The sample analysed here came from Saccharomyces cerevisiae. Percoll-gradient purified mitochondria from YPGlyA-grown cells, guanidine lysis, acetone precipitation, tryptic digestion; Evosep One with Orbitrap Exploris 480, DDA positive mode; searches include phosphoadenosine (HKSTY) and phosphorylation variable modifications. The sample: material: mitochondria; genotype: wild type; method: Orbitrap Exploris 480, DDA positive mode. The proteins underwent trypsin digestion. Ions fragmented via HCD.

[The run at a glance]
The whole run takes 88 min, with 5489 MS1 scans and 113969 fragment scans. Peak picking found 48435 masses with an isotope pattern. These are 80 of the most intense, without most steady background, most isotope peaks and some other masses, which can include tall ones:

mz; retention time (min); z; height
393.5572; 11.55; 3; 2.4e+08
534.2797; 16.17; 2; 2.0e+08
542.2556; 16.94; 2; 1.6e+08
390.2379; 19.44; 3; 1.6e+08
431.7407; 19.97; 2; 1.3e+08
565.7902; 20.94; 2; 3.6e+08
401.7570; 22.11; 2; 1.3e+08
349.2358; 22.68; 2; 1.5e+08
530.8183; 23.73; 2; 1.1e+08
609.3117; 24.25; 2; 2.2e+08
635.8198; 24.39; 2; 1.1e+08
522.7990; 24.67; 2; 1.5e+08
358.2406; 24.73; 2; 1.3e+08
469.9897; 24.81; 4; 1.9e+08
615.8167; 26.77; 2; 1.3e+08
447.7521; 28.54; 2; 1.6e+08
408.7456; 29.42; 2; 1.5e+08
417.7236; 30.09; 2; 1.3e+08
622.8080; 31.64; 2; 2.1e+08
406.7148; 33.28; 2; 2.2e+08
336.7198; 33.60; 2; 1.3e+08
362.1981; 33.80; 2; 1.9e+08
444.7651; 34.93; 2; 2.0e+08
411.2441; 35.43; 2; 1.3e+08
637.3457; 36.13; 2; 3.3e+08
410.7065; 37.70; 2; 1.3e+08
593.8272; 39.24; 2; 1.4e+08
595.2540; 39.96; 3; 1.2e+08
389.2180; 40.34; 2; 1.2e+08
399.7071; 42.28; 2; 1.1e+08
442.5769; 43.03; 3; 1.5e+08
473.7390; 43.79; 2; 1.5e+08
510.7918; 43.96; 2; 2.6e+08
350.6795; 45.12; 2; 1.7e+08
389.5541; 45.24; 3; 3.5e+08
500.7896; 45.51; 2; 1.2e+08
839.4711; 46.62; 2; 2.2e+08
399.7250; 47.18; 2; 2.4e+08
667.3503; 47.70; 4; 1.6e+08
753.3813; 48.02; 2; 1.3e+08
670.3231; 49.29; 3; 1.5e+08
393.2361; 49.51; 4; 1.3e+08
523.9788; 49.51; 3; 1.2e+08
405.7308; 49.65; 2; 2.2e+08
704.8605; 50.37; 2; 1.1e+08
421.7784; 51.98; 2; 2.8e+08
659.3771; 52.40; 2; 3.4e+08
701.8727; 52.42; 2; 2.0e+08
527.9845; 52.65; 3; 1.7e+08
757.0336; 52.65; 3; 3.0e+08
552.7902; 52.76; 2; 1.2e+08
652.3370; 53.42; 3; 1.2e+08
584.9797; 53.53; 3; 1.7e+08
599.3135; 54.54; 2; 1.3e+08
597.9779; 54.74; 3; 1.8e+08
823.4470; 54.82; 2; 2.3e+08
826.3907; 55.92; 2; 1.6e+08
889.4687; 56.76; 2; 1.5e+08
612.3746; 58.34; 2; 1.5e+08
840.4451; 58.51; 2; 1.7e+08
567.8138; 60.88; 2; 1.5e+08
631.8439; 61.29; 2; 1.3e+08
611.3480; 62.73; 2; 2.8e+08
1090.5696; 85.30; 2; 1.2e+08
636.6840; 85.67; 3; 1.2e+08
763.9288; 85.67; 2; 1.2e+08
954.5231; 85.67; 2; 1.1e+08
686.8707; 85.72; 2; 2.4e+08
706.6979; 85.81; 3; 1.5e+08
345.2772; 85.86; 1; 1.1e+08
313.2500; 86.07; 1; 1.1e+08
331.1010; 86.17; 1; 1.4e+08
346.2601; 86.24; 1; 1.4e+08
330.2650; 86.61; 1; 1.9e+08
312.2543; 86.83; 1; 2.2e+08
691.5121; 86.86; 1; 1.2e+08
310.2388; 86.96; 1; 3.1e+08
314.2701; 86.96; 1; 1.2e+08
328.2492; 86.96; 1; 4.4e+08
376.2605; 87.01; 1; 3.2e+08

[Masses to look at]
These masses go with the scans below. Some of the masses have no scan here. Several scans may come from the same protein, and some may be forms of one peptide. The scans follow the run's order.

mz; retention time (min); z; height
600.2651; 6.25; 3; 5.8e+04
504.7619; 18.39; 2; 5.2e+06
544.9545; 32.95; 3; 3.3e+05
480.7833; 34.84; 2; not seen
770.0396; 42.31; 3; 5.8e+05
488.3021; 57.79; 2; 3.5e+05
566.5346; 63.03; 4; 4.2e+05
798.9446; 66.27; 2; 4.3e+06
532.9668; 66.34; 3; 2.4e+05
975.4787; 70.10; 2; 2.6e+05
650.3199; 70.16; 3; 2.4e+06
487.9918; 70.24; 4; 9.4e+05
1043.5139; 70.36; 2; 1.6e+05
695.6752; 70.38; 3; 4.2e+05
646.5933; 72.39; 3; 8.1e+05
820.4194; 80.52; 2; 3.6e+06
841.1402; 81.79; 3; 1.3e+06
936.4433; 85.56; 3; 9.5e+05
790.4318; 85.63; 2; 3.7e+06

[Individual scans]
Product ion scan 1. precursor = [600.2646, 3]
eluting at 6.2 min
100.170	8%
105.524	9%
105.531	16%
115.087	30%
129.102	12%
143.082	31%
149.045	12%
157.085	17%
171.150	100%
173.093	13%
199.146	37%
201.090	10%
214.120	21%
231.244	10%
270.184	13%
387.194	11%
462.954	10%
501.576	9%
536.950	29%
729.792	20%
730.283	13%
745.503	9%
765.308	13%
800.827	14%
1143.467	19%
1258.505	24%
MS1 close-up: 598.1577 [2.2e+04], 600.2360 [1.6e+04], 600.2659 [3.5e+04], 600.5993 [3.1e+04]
Top candidate: VVAAAEDDDNEQHEEK, probable
Source protein: Cytochrome b-c1 complex subunit 6, mitochondrial (QCR6, P00127)
Peak identities: 171.150: a_2; 199.146: b_2; 143.082: internal AA; 115.087: internal AA-CO; 1258.505: y_10; 214.120: internal AAA; 729.792: y_12^2; 1143.467: y_9; 800.827: y_14^2; 765.308: y_13^2; 173.093: internal AE-CO; 270.184: b_3; 129.102: y_1-H2O; 387.194: y_3-H2O; 201.090: internal AE

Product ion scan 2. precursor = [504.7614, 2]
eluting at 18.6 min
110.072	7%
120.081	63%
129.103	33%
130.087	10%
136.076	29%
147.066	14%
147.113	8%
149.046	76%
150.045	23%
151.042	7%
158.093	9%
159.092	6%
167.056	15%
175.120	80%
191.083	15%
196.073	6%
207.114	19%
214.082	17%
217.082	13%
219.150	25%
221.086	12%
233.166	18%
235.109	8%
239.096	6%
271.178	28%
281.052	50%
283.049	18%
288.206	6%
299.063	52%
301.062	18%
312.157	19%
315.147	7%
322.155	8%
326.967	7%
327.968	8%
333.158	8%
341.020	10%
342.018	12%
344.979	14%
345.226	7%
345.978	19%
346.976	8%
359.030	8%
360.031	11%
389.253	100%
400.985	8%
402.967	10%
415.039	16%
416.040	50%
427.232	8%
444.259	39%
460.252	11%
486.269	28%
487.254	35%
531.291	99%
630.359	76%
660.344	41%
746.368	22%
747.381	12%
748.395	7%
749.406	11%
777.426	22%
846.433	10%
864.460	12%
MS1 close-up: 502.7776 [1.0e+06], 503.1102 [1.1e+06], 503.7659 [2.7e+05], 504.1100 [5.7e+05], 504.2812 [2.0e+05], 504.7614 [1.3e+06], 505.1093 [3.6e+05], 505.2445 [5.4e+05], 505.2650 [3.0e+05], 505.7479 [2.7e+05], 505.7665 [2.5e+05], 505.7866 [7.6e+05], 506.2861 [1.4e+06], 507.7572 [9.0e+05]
Top candidate: GSSFVSPATR, confident
Source protein: Probable oxidoreductase AIM17 (AIM17, P23180)
Peak identities: 531.291: y_5; 175.120: y_1; 630.359: y_6; 120.081: F immonium; 444.259: y_4; 777.426: y_7; 214.082: b_3-H2O; 864.460: y_8; 158.093: y_1-NH3; 427.232: y_4-NH3

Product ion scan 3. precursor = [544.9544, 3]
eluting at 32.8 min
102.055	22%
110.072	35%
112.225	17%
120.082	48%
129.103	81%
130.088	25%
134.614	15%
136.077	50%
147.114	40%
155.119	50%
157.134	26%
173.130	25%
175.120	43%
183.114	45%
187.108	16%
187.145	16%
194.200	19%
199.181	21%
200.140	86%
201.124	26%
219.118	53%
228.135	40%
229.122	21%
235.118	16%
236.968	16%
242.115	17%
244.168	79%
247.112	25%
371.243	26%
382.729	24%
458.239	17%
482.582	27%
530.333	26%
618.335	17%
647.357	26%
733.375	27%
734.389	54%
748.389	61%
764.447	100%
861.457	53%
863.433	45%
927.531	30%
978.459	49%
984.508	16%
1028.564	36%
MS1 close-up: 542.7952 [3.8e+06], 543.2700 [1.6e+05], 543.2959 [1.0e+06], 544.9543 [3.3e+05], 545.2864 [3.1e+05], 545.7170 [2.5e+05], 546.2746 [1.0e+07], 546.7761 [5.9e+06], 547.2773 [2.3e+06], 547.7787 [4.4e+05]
Top candidate: M(+15.99)VASTVTYPHEILR, probable
Source protein: Mitochondrial nicotinamide adenine dinucleotide transporter 2 (YEA6, P39953)
Peak identities: 764.447: y_6; 219.118: a_2; 136.077: Y immonium; 183.114: b_2-CH4SO; 175.120: y_1; 1028.564: y_8; 110.072: H immonium; 530.333: y_4; 247.112: b_2; 382.729: y_6^2; 102.055: E immonium

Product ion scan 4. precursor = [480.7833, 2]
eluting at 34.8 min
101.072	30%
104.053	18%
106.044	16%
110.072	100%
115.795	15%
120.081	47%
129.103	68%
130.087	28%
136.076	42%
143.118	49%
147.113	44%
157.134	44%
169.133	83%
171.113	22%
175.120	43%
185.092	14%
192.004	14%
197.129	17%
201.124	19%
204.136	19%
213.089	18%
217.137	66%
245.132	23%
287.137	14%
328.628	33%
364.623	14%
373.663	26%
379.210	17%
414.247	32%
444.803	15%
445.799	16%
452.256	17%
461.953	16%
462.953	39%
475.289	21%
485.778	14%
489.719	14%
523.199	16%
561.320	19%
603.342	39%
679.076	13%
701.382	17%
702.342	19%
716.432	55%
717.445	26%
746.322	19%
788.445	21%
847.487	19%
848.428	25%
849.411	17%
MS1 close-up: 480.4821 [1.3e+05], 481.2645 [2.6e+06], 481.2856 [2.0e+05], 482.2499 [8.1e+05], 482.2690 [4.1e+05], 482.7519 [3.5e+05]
Top candidate: LMLQTGIGK, confident
Source protein: Mitochondrial nicotinamide adenine dinucleotide transporter 2 (YEA6, P39953)
Peak identities: 129.103: y_1-H2O; 217.137: a_2; 716.432: y_7; 147.113: y_1; 603.342: y_6; 101.072: Q immonium; 130.087: y_1-NH3; 245.132: b_2; 475.289: y_5; 204.136: y_2; 104.053: M immonium; 287.137: internal QTG

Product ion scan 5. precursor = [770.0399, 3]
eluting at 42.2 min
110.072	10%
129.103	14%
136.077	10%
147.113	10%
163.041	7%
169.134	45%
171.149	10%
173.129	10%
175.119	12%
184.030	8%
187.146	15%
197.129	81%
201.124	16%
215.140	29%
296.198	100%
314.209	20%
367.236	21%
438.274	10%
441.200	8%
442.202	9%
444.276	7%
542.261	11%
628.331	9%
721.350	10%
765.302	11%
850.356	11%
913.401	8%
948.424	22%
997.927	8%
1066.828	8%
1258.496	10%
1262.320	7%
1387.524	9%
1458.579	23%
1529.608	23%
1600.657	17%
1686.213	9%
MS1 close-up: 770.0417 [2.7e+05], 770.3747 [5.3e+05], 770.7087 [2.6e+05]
Top candidate: ITVVPVVAAAEDDDNEQHEEK, confident
Source protein: Cytochrome b-c1 complex subunit 6, mitochondrial (QCR6, P00127)
Peak identities: 296.198: b_3-H2O; 197.129: b_2-H2O; 215.140: b_2; 1529.608: y_13; 1458.579: y_12; 948.424: y_17^2; 367.236: internal PVVA; 314.209: b_3; 1600.657: y_14; 201.124: internal TV; 187.146: a_2; 129.103: y_1-H2O; 850.356: y_15^2; 542.261: y_4; 765.302: y_13^2; 173.129: internal TV-CO; 110.072: H immonium; 147.113: y_1; 1258.496: y_10; 438.274: internal PVVAA; 1387.524: y_11; 913.401: y_7

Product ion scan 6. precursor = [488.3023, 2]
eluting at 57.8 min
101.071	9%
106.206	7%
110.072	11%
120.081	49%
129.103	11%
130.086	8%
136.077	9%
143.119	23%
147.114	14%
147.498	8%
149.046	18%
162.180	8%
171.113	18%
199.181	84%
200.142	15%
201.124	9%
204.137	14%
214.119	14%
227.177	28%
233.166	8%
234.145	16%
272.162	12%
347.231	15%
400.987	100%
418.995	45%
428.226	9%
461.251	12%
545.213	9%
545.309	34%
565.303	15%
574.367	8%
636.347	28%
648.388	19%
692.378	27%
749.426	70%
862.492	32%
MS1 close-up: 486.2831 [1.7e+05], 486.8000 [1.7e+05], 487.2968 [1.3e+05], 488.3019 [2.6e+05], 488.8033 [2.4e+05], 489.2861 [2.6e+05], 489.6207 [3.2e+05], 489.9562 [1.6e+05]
Top candidate: LILASMLSK, confident
Source protein: Mitochondrial nicotinamide adenine dinucleotide transporter 2 (YEA6, P39953)
Peak identities: 199.181: a_2; 749.426: y_7; 636.347: y_6; 227.177: b_2; 234.145: y_2; 347.231: y_3; 565.303: y_5; 147.114: y_1; 461.251: y_4-NH3; 272.162: internal LAS; 129.103: y_1-H2O; 130.086: y_1-NH3

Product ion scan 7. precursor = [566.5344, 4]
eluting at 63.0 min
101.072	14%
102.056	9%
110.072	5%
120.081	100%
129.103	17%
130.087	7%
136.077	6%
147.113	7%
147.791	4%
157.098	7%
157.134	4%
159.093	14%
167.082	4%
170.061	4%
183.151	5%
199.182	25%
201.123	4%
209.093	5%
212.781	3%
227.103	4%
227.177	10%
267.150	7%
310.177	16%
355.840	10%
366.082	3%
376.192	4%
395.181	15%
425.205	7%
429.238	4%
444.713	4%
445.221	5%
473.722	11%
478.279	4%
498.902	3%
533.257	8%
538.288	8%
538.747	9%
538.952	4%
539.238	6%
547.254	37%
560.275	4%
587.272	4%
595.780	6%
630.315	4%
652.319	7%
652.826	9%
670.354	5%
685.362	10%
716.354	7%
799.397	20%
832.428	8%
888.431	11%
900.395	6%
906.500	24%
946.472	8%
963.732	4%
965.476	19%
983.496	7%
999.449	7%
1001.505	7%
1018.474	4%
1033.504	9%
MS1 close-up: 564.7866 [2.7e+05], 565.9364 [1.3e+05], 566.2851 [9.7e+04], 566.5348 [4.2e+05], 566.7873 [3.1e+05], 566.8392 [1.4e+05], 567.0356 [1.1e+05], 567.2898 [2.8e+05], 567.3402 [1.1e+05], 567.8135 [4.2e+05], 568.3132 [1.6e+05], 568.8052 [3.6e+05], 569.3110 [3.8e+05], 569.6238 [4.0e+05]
Top candidate: WKDGGHHQFPLQFFIDYK, confident
Source protein: Probable oxidoreductase AIM17 (AIM17, P23180)
Peak identities: 120.081: F immonium; 547.254: b_9^2; 129.103: y_1-H2O; 310.177: y_2; 101.072: Q immonium; 159.093: W immonium; 473.722: b_8^2; 685.362: y_5; 652.826: b_11^2 isotope; 538.288: y_4; 832.428: y_6; 652.319: b_11^2; 130.087: y_1-NH3; 425.205: y_3; 147.113: y_1; 716.354: b_12^2; 136.077: Y immonium; 595.780: b_10^2; 110.072: H immonium; 587.272: b_10-NH3^2

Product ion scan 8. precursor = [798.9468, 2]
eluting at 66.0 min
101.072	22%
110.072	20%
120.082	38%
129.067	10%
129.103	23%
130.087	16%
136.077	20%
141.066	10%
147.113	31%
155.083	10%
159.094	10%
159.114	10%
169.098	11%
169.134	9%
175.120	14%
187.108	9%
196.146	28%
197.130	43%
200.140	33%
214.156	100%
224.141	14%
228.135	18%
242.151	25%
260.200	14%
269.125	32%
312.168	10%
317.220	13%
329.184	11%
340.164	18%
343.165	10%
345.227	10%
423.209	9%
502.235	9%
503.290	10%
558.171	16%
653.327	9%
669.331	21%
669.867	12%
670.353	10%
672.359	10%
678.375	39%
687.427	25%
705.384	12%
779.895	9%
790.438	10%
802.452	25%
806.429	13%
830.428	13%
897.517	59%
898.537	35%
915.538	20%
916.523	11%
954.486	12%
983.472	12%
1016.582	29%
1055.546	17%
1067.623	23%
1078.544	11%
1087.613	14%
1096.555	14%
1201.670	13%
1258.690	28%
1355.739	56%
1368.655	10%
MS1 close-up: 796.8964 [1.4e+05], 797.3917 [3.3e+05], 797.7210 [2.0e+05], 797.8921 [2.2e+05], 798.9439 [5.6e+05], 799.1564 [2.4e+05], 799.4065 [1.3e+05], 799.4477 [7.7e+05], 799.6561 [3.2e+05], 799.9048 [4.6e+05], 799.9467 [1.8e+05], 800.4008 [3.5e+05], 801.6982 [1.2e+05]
Top candidate: QLPGNATLDWQLIK, confident
Source protein: Inner membrane mitoribosome receptor MBA1, mitochondrial (MBA1, P38300)
Peak identities: 214.156: a_2; 897.517: y_7-H2O; 1355.739: y_12; 678.375: y_12^2; 269.125: internal PGN; 147.113: y_1; 1016.582: y_8; 1258.690: y_11; 687.427: y_5; 802.452: y_6; 242.151: b_2; 129.103: y_1-H2O; 101.072: a_1; 915.538: y_7; 340.164: internal PGNA; 130.087: y_1-NH3; 1096.555: b_10; 224.141: b_2-H2O; 260.200: y_2; 1087.613: y_9; 1201.670: y_10; 669.867: y_12-NH3^2; 1078.544: b_10-H2O; 790.438: p-NH3^2; 155.083: internal PG; 159.094: W immonium

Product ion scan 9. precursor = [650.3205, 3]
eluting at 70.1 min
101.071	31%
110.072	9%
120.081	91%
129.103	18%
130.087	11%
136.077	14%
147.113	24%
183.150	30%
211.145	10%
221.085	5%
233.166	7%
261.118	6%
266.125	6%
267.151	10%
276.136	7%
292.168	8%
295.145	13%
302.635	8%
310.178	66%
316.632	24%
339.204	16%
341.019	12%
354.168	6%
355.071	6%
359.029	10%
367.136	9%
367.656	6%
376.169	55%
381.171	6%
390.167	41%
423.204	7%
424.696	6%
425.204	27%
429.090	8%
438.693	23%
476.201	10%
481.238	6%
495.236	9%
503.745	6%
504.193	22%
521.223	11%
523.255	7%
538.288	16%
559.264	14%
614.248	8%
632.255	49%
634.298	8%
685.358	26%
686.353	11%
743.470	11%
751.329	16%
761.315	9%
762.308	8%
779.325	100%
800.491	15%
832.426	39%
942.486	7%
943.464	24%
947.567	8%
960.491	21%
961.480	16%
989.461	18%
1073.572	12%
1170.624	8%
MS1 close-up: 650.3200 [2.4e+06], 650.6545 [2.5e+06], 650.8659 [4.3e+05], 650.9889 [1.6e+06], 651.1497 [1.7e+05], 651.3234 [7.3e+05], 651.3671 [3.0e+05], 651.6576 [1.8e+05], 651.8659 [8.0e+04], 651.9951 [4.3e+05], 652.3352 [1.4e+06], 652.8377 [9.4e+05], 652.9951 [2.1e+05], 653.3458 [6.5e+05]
Against scan 7, this peptide measures about 314.17 Da lighter. Recurring here: that scan's y_1, y_2, y_3, y_4, y_5 and y_6. Shifted by that mass, divided by the ion's charge: scan 7's b_8^2 to 316.632 (b_6^2 here), b_9^2 to 390.167 (b_7^2 here), b_10^2 to 438.693 (b_8^2 here), b_11^2 to 495.236 (b_9^2 here), b_12^2 to 559.264 (b_10^2 here).
Top candidate: DGGHHQFPLQFFIDYK, confident
Source protein: Probable oxidoreductase AIM17 (AIM17, P23180)
Peak identities: 779.325: b_7; 120.081: F immonium; 310.178: y_2; 632.255: b_6; 390.167: b_7^2; 832.426: y_6; 101.071: Q immonium; 183.150: internal PL-CO; 425.204: y_3; 685.358: y_5; 147.113: y_1; 316.632: b_6^2; 943.464: y_7-NH3; 438.693: b_8^2; 504.193: b_5; 960.491: y_7; 129.103: y_1-H2O; 989.461: b_9; 538.288: y_4; 751.329: a_7; 339.204: internal PLQ; 559.264: b_10^2; 136.077: Y immonium; 295.145: internal FF; 1073.572: y_8; 130.087: y_1-NH3; 267.151: internal FF-CO; 476.201: a_5; 211.145: internal PL; 761.315: b_7-H2O; 367.136: b_4; 495.236: b_9^2; 110.072: H immonium; 292.168: y_2-H2O; 1170.624: y_9; 614.248: b_6-H2O; 523.255: internal FFID; 276.136: internal QF; 423.204: internal QFF; 266.125: internal HQ

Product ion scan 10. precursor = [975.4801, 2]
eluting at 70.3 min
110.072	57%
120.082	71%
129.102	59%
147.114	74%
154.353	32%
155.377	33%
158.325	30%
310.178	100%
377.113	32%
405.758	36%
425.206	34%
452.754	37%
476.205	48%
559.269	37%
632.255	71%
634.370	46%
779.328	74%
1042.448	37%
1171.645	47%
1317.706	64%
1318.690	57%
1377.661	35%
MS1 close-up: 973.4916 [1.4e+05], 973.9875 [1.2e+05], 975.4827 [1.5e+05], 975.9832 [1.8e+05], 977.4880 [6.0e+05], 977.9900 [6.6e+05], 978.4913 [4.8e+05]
Top candidate: DGGHHQFPLQFFIDYK selected as M+1, probable
Source protein: Probable oxidoreductase AIM17 (AIM17, P23180)
Peak identities: 310.178: y_2; 779.328: b_7; 147.114: y_1; 632.255: b_6; 120.082: F immonium; 1317.706: y_10; 129.102: y_1-H2O; 110.072: H immonium; 559.269: b_10^2; 425.206: y_3

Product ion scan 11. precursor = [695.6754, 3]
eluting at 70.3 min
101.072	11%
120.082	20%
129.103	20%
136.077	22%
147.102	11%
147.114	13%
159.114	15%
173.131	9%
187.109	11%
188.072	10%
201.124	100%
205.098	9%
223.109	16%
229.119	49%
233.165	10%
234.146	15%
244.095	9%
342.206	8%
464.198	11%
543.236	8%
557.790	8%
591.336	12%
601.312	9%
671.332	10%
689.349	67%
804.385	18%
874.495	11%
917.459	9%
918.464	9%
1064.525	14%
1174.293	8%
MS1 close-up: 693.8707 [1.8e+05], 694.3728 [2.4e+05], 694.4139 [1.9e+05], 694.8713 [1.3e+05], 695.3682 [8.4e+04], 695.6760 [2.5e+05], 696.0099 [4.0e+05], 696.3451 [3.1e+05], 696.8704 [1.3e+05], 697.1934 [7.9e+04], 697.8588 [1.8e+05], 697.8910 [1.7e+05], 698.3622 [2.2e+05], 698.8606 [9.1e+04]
Top candidate: DLLSVSYNEFIDPKDDSK, confident
Source protein: Probable oxidoreductase AIM17 (AIM17, P23180)
Peak identities: 201.124: a_2; 689.349: y_6; 229.119: b_2; 136.077: Y immonium; 129.103: y_1-H2O; 120.082: F immonium; 804.385: y_7; 234.146: y_2; 159.114: internal SV-CO; 1064.525: y_9; 147.114: y_1; 464.198: y_4; 187.109: internal SV; 671.332: y_6-H2O; 244.095: internal NE; 918.464: y_8 isotope; 917.459: y_8; 342.206: b_3

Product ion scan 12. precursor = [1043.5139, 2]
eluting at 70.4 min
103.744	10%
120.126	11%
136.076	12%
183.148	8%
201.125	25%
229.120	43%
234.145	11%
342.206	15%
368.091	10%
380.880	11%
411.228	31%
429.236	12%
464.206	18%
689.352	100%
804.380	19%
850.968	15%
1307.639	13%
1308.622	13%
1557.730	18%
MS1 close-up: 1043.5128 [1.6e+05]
Top candidate: DLLSVSYNEFIDPKDDSK selected as M+1, probable
Source protein: Probable oxidoreductase AIM17 (AIM17, P23180)
Peak identities: 689.352: y_6; 229.120: b_2; 411.228: b_4-H2O; 201.125: a_2; 804.380: y_7; 1557.730: y_13; 464.206: y_4; 342.206: b_3; 1307.639: y_11; 136.076: Y immonium; 429.236: b_4; 234.145: y_2

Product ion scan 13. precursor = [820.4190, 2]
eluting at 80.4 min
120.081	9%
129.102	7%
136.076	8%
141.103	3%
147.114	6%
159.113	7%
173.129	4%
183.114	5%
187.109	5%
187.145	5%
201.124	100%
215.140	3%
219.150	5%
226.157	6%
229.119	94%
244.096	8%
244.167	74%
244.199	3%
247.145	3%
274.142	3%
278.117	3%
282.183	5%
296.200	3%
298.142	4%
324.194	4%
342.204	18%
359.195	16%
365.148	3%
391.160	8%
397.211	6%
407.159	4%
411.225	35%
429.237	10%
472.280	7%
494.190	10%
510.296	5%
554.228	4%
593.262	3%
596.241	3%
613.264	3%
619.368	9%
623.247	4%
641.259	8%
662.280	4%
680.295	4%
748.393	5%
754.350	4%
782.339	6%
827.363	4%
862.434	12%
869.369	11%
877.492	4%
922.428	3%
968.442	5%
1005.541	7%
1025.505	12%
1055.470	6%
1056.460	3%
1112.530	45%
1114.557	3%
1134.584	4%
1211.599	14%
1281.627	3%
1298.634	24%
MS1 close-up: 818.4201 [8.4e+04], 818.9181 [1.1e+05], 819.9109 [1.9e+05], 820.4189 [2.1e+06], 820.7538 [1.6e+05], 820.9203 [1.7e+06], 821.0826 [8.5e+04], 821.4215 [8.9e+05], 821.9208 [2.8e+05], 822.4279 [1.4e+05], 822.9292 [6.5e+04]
Relative to scan 11, the neutral mass is about 445.18 Da lighter. Recurring here: that scan's b_2, b_3 and y_1. Moved by the same mass: scan 11's y_6 to 244.167 (y_2 here), y_7 to 359.195 (y_3 here), y_8 to 472.280 (y_4 here).
Top candidate: DLLSVSYNEFIDPK, confident
Source protein: Probable oxidoreductase AIM17 (AIM17, P23180)
Peak identities: 201.124: a_2; 229.119: b_2; 244.167: y_2; 1112.530: y_9; 411.225: b_4-H2O; 1298.634: y_11; 342.204: b_3; 359.195: y_3; 1211.599: y_10; 1025.505: y_8; 862.434: y_7; 429.237: b_4; 494.190: internal SYNE; 120.081: F immonium; 136.076: Y immonium; 244.096: internal NE; 472.280: y_4; 129.102: y_1-H2O; 159.113: internal SV-CO; 147.114: y_1; 226.157: y_2-H2O; 510.296: b_5-H2O; 748.393: y_6; 187.109: internal SV; 407.159: internal YNE; 324.194: b_3-H2O; 554.228: internal YNEF; 274.142: internal SVS; 278.117: internal YN; 365.148: internal SYN

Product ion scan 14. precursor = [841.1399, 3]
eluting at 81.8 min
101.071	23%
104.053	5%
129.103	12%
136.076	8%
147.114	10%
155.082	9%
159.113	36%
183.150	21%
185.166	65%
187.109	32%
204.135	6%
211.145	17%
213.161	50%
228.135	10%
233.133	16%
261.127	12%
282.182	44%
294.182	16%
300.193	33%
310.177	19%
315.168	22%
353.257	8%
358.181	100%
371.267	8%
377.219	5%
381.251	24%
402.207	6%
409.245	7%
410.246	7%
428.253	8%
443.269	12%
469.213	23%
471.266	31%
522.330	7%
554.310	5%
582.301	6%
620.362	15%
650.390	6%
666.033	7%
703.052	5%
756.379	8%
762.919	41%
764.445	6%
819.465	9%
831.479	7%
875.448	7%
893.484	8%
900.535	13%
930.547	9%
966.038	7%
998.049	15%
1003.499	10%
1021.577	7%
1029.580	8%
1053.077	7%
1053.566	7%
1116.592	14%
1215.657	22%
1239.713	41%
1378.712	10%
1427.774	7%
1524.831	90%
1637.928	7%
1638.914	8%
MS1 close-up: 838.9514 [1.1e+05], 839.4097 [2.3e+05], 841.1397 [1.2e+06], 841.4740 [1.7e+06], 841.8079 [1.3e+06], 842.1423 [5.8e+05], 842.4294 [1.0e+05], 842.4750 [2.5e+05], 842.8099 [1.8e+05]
Top candidate: LVSVQPIM(+15.99)IPGMPLEHLQLVYK, confident
Source protein: Inner membrane mitoribosome receptor MBA1, mitochondrial (MBA1, P38300)
Peak identities: 358.181: internal PIM(+15.99); 1524.831: y_13; 185.166: a_2; 213.161: b_2; 282.182: b_3-H2O; 762.919: y_13^2; 1239.713: y_10; 159.113: internal VS-CO; 300.193: b_3; 187.109: internal VS; 471.266: internal PIM(+15.99)I; 381.251: b_4-H2O; 101.071: Q immonium; 315.168: internal SVQ; 183.150: internal PI-CO; 310.177: y_2; 211.145: internal PI; 233.133: internal IM(+15.99)-CO; 620.362: y_10^2; 998.049: y_17^2; 900.535: y_7; 261.127: internal IM(+15.99); 129.103: y_1-H2O; 228.135: internal VQ; 147.114: y_1; 155.082: internal PG; 819.465: y_14^2; 136.076: Y immonium; 1029.580: y_8; 1637.928: y_14; 409.245: y_3; 1053.566: y_18-NH3^2; 1427.774: y_12; 1053.077: y_18-H2O^2; 522.330: y_4; 650.390: y_5; 104.053: M immonium

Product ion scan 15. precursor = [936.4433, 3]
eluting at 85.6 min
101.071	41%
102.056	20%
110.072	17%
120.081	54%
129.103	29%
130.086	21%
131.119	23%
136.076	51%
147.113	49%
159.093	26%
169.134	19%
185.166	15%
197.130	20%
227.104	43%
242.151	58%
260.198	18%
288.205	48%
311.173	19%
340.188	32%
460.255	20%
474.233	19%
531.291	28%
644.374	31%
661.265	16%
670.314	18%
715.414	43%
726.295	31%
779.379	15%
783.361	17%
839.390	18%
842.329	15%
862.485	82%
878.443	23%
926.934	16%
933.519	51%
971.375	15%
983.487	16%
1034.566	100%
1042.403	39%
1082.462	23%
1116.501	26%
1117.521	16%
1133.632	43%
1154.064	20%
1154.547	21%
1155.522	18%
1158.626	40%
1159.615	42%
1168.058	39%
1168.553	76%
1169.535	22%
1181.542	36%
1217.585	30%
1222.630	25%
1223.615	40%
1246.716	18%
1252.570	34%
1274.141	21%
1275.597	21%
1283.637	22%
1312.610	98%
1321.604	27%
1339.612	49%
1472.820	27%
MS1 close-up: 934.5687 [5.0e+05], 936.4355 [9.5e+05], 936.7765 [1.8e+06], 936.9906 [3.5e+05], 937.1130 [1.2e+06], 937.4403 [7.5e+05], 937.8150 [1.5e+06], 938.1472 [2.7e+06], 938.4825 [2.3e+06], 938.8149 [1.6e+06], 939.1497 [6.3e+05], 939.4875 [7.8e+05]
Top candidate: ESDFEAYEALQIVPVNYIYEN(+0.98)GDK, likely
Source protein: Probable oxidoreductase AIM17 (AIM17, P23180), if the peptide is right
Peak identities: 1312.610: y_11; 120.081: F immonium; 136.076: Y immonium; 1339.612: y_23^2; 147.113: y_1; 101.071: Q immonium; 1042.403: b_9; 726.295: y_6; 129.103: y_1-H2O; 1116.501: y_9; 130.086: y_1-NH3; 102.056: a_1; 311.173: internal PVN; 839.390: y_7; 983.487: y_17^2; 842.329: b_7; 971.375: b_8

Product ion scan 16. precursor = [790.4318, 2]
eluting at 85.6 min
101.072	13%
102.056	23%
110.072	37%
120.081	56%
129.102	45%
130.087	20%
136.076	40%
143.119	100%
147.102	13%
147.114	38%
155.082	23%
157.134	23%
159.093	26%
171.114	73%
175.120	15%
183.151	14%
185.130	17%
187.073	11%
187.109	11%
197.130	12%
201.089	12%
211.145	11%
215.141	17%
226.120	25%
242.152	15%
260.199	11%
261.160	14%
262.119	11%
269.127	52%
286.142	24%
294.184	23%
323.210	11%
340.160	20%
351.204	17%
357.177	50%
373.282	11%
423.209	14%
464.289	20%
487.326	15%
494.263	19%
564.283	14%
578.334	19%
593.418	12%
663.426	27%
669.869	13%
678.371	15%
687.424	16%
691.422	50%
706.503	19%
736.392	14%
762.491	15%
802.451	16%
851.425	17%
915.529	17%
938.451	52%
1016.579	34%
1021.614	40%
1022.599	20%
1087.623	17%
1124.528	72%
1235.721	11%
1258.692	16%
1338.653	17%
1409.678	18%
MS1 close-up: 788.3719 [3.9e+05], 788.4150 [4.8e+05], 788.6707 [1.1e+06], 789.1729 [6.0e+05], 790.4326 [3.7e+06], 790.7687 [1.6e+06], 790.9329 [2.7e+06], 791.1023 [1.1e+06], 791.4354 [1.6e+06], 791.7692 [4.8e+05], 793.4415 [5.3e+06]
Against scan 8, the neutral mass is about 17.03 Da lighter. Shared peaks include scan 8's y_2, y_5, y_6, y_7, y_8, y_9, y_11 and y_12^2.
Top candidate: (-17.03)-QLPGNATLDWQLIK, confident
Source protein: Inner membrane mitoribosome receptor MBA1, mitochondrial (MBA1, P38300)
Peak identities: 129.102: y_1-H2O; 147.114: y_1; 1016.579: y_8; 159.093: W immonium; 294.184: a_3; 130.087: y_1-NH3; 915.529: y_7; 1087.623: y_9; 687.424: y_5; 802.451: y_6; 1258.692: y_11; 678.371: y_12^2; 564.283: b_6; 101.072: Q immonium; 197.130: a_2; 373.282: y_3; 260.199: y_2

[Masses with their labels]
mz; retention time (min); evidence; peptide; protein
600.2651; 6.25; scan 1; VVAAAEDDDNEQHEEK; QCR6
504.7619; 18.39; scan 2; GSSFVSPATR; AIM17
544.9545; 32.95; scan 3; M(+15.99)VASTVTYPHEILR; YEA6
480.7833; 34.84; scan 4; LMLQTGIGK; YEA6
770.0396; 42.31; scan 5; ITVVPVVAAAEDDDNEQHEEK; QCR6
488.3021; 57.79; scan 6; LILASMLSK; YEA6
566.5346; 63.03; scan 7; WKDGGHHQFPLQFFIDYK; AIM17
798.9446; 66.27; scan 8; QLPGNATLDWQLIK; MBA1
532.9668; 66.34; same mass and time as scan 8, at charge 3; QLPGNATLDWQLIK; MBA1
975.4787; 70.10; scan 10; DGGHHQFPLQFFIDYK selected as M+1; AIM17
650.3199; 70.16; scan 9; DGGHHQFPLQFFIDYK; AIM17
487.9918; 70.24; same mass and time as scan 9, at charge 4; DGGHHQFPLQFFIDYK; AIM17
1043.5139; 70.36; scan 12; DLLSVSYNEFIDPKDDSK selected as M+1; AIM17
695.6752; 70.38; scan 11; DLLSVSYNEFIDPKDDSK; AIM17
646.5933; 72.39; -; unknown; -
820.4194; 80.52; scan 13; DLLSVSYNEFIDPK; AIM17
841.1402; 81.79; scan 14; LVSVQPIM(+15.99)IPGMPLEHLQLVYK; MBA1
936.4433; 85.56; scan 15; ESDFEAYEALQIVPVNYIYEN(+0.98)GDK (uncertain); AIM17, if the peptide is right
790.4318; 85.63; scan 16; (-17.03)-QLPGNATLDWQLIK; MBA1

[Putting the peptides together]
- Scans 1 and 5: 2 peptides of Cytochrome b-c1 complex subunit 6, mitochondrial (QCR6, P00127). These scans cover residues 16-36 of its 147 residues.
- Scans 2, 7, 9, 10, 11, 12 and 13: 5 peptides of Probable oxidoreductase AIM17 (AIM17, P23180). These scans cover residues 109-136 and 158-175 of its 465 residues. Scan 15 may belong here too.
- Scans 3, 4 and 6: 3 peptides of Mitochondrial nicotinamide adenine dinucleotide transporter 2 (YEA6, P39953). These scans cover residues 166-174 and 246-268 of its 335 residues.
- Scans 8, 14 and 16: 2 peptides of Inner membrane mitoribosome receptor MBA1, mitochondrial (MBA1, P38300). These scans cover residues 156-169 and 176-197 of its 278 residues.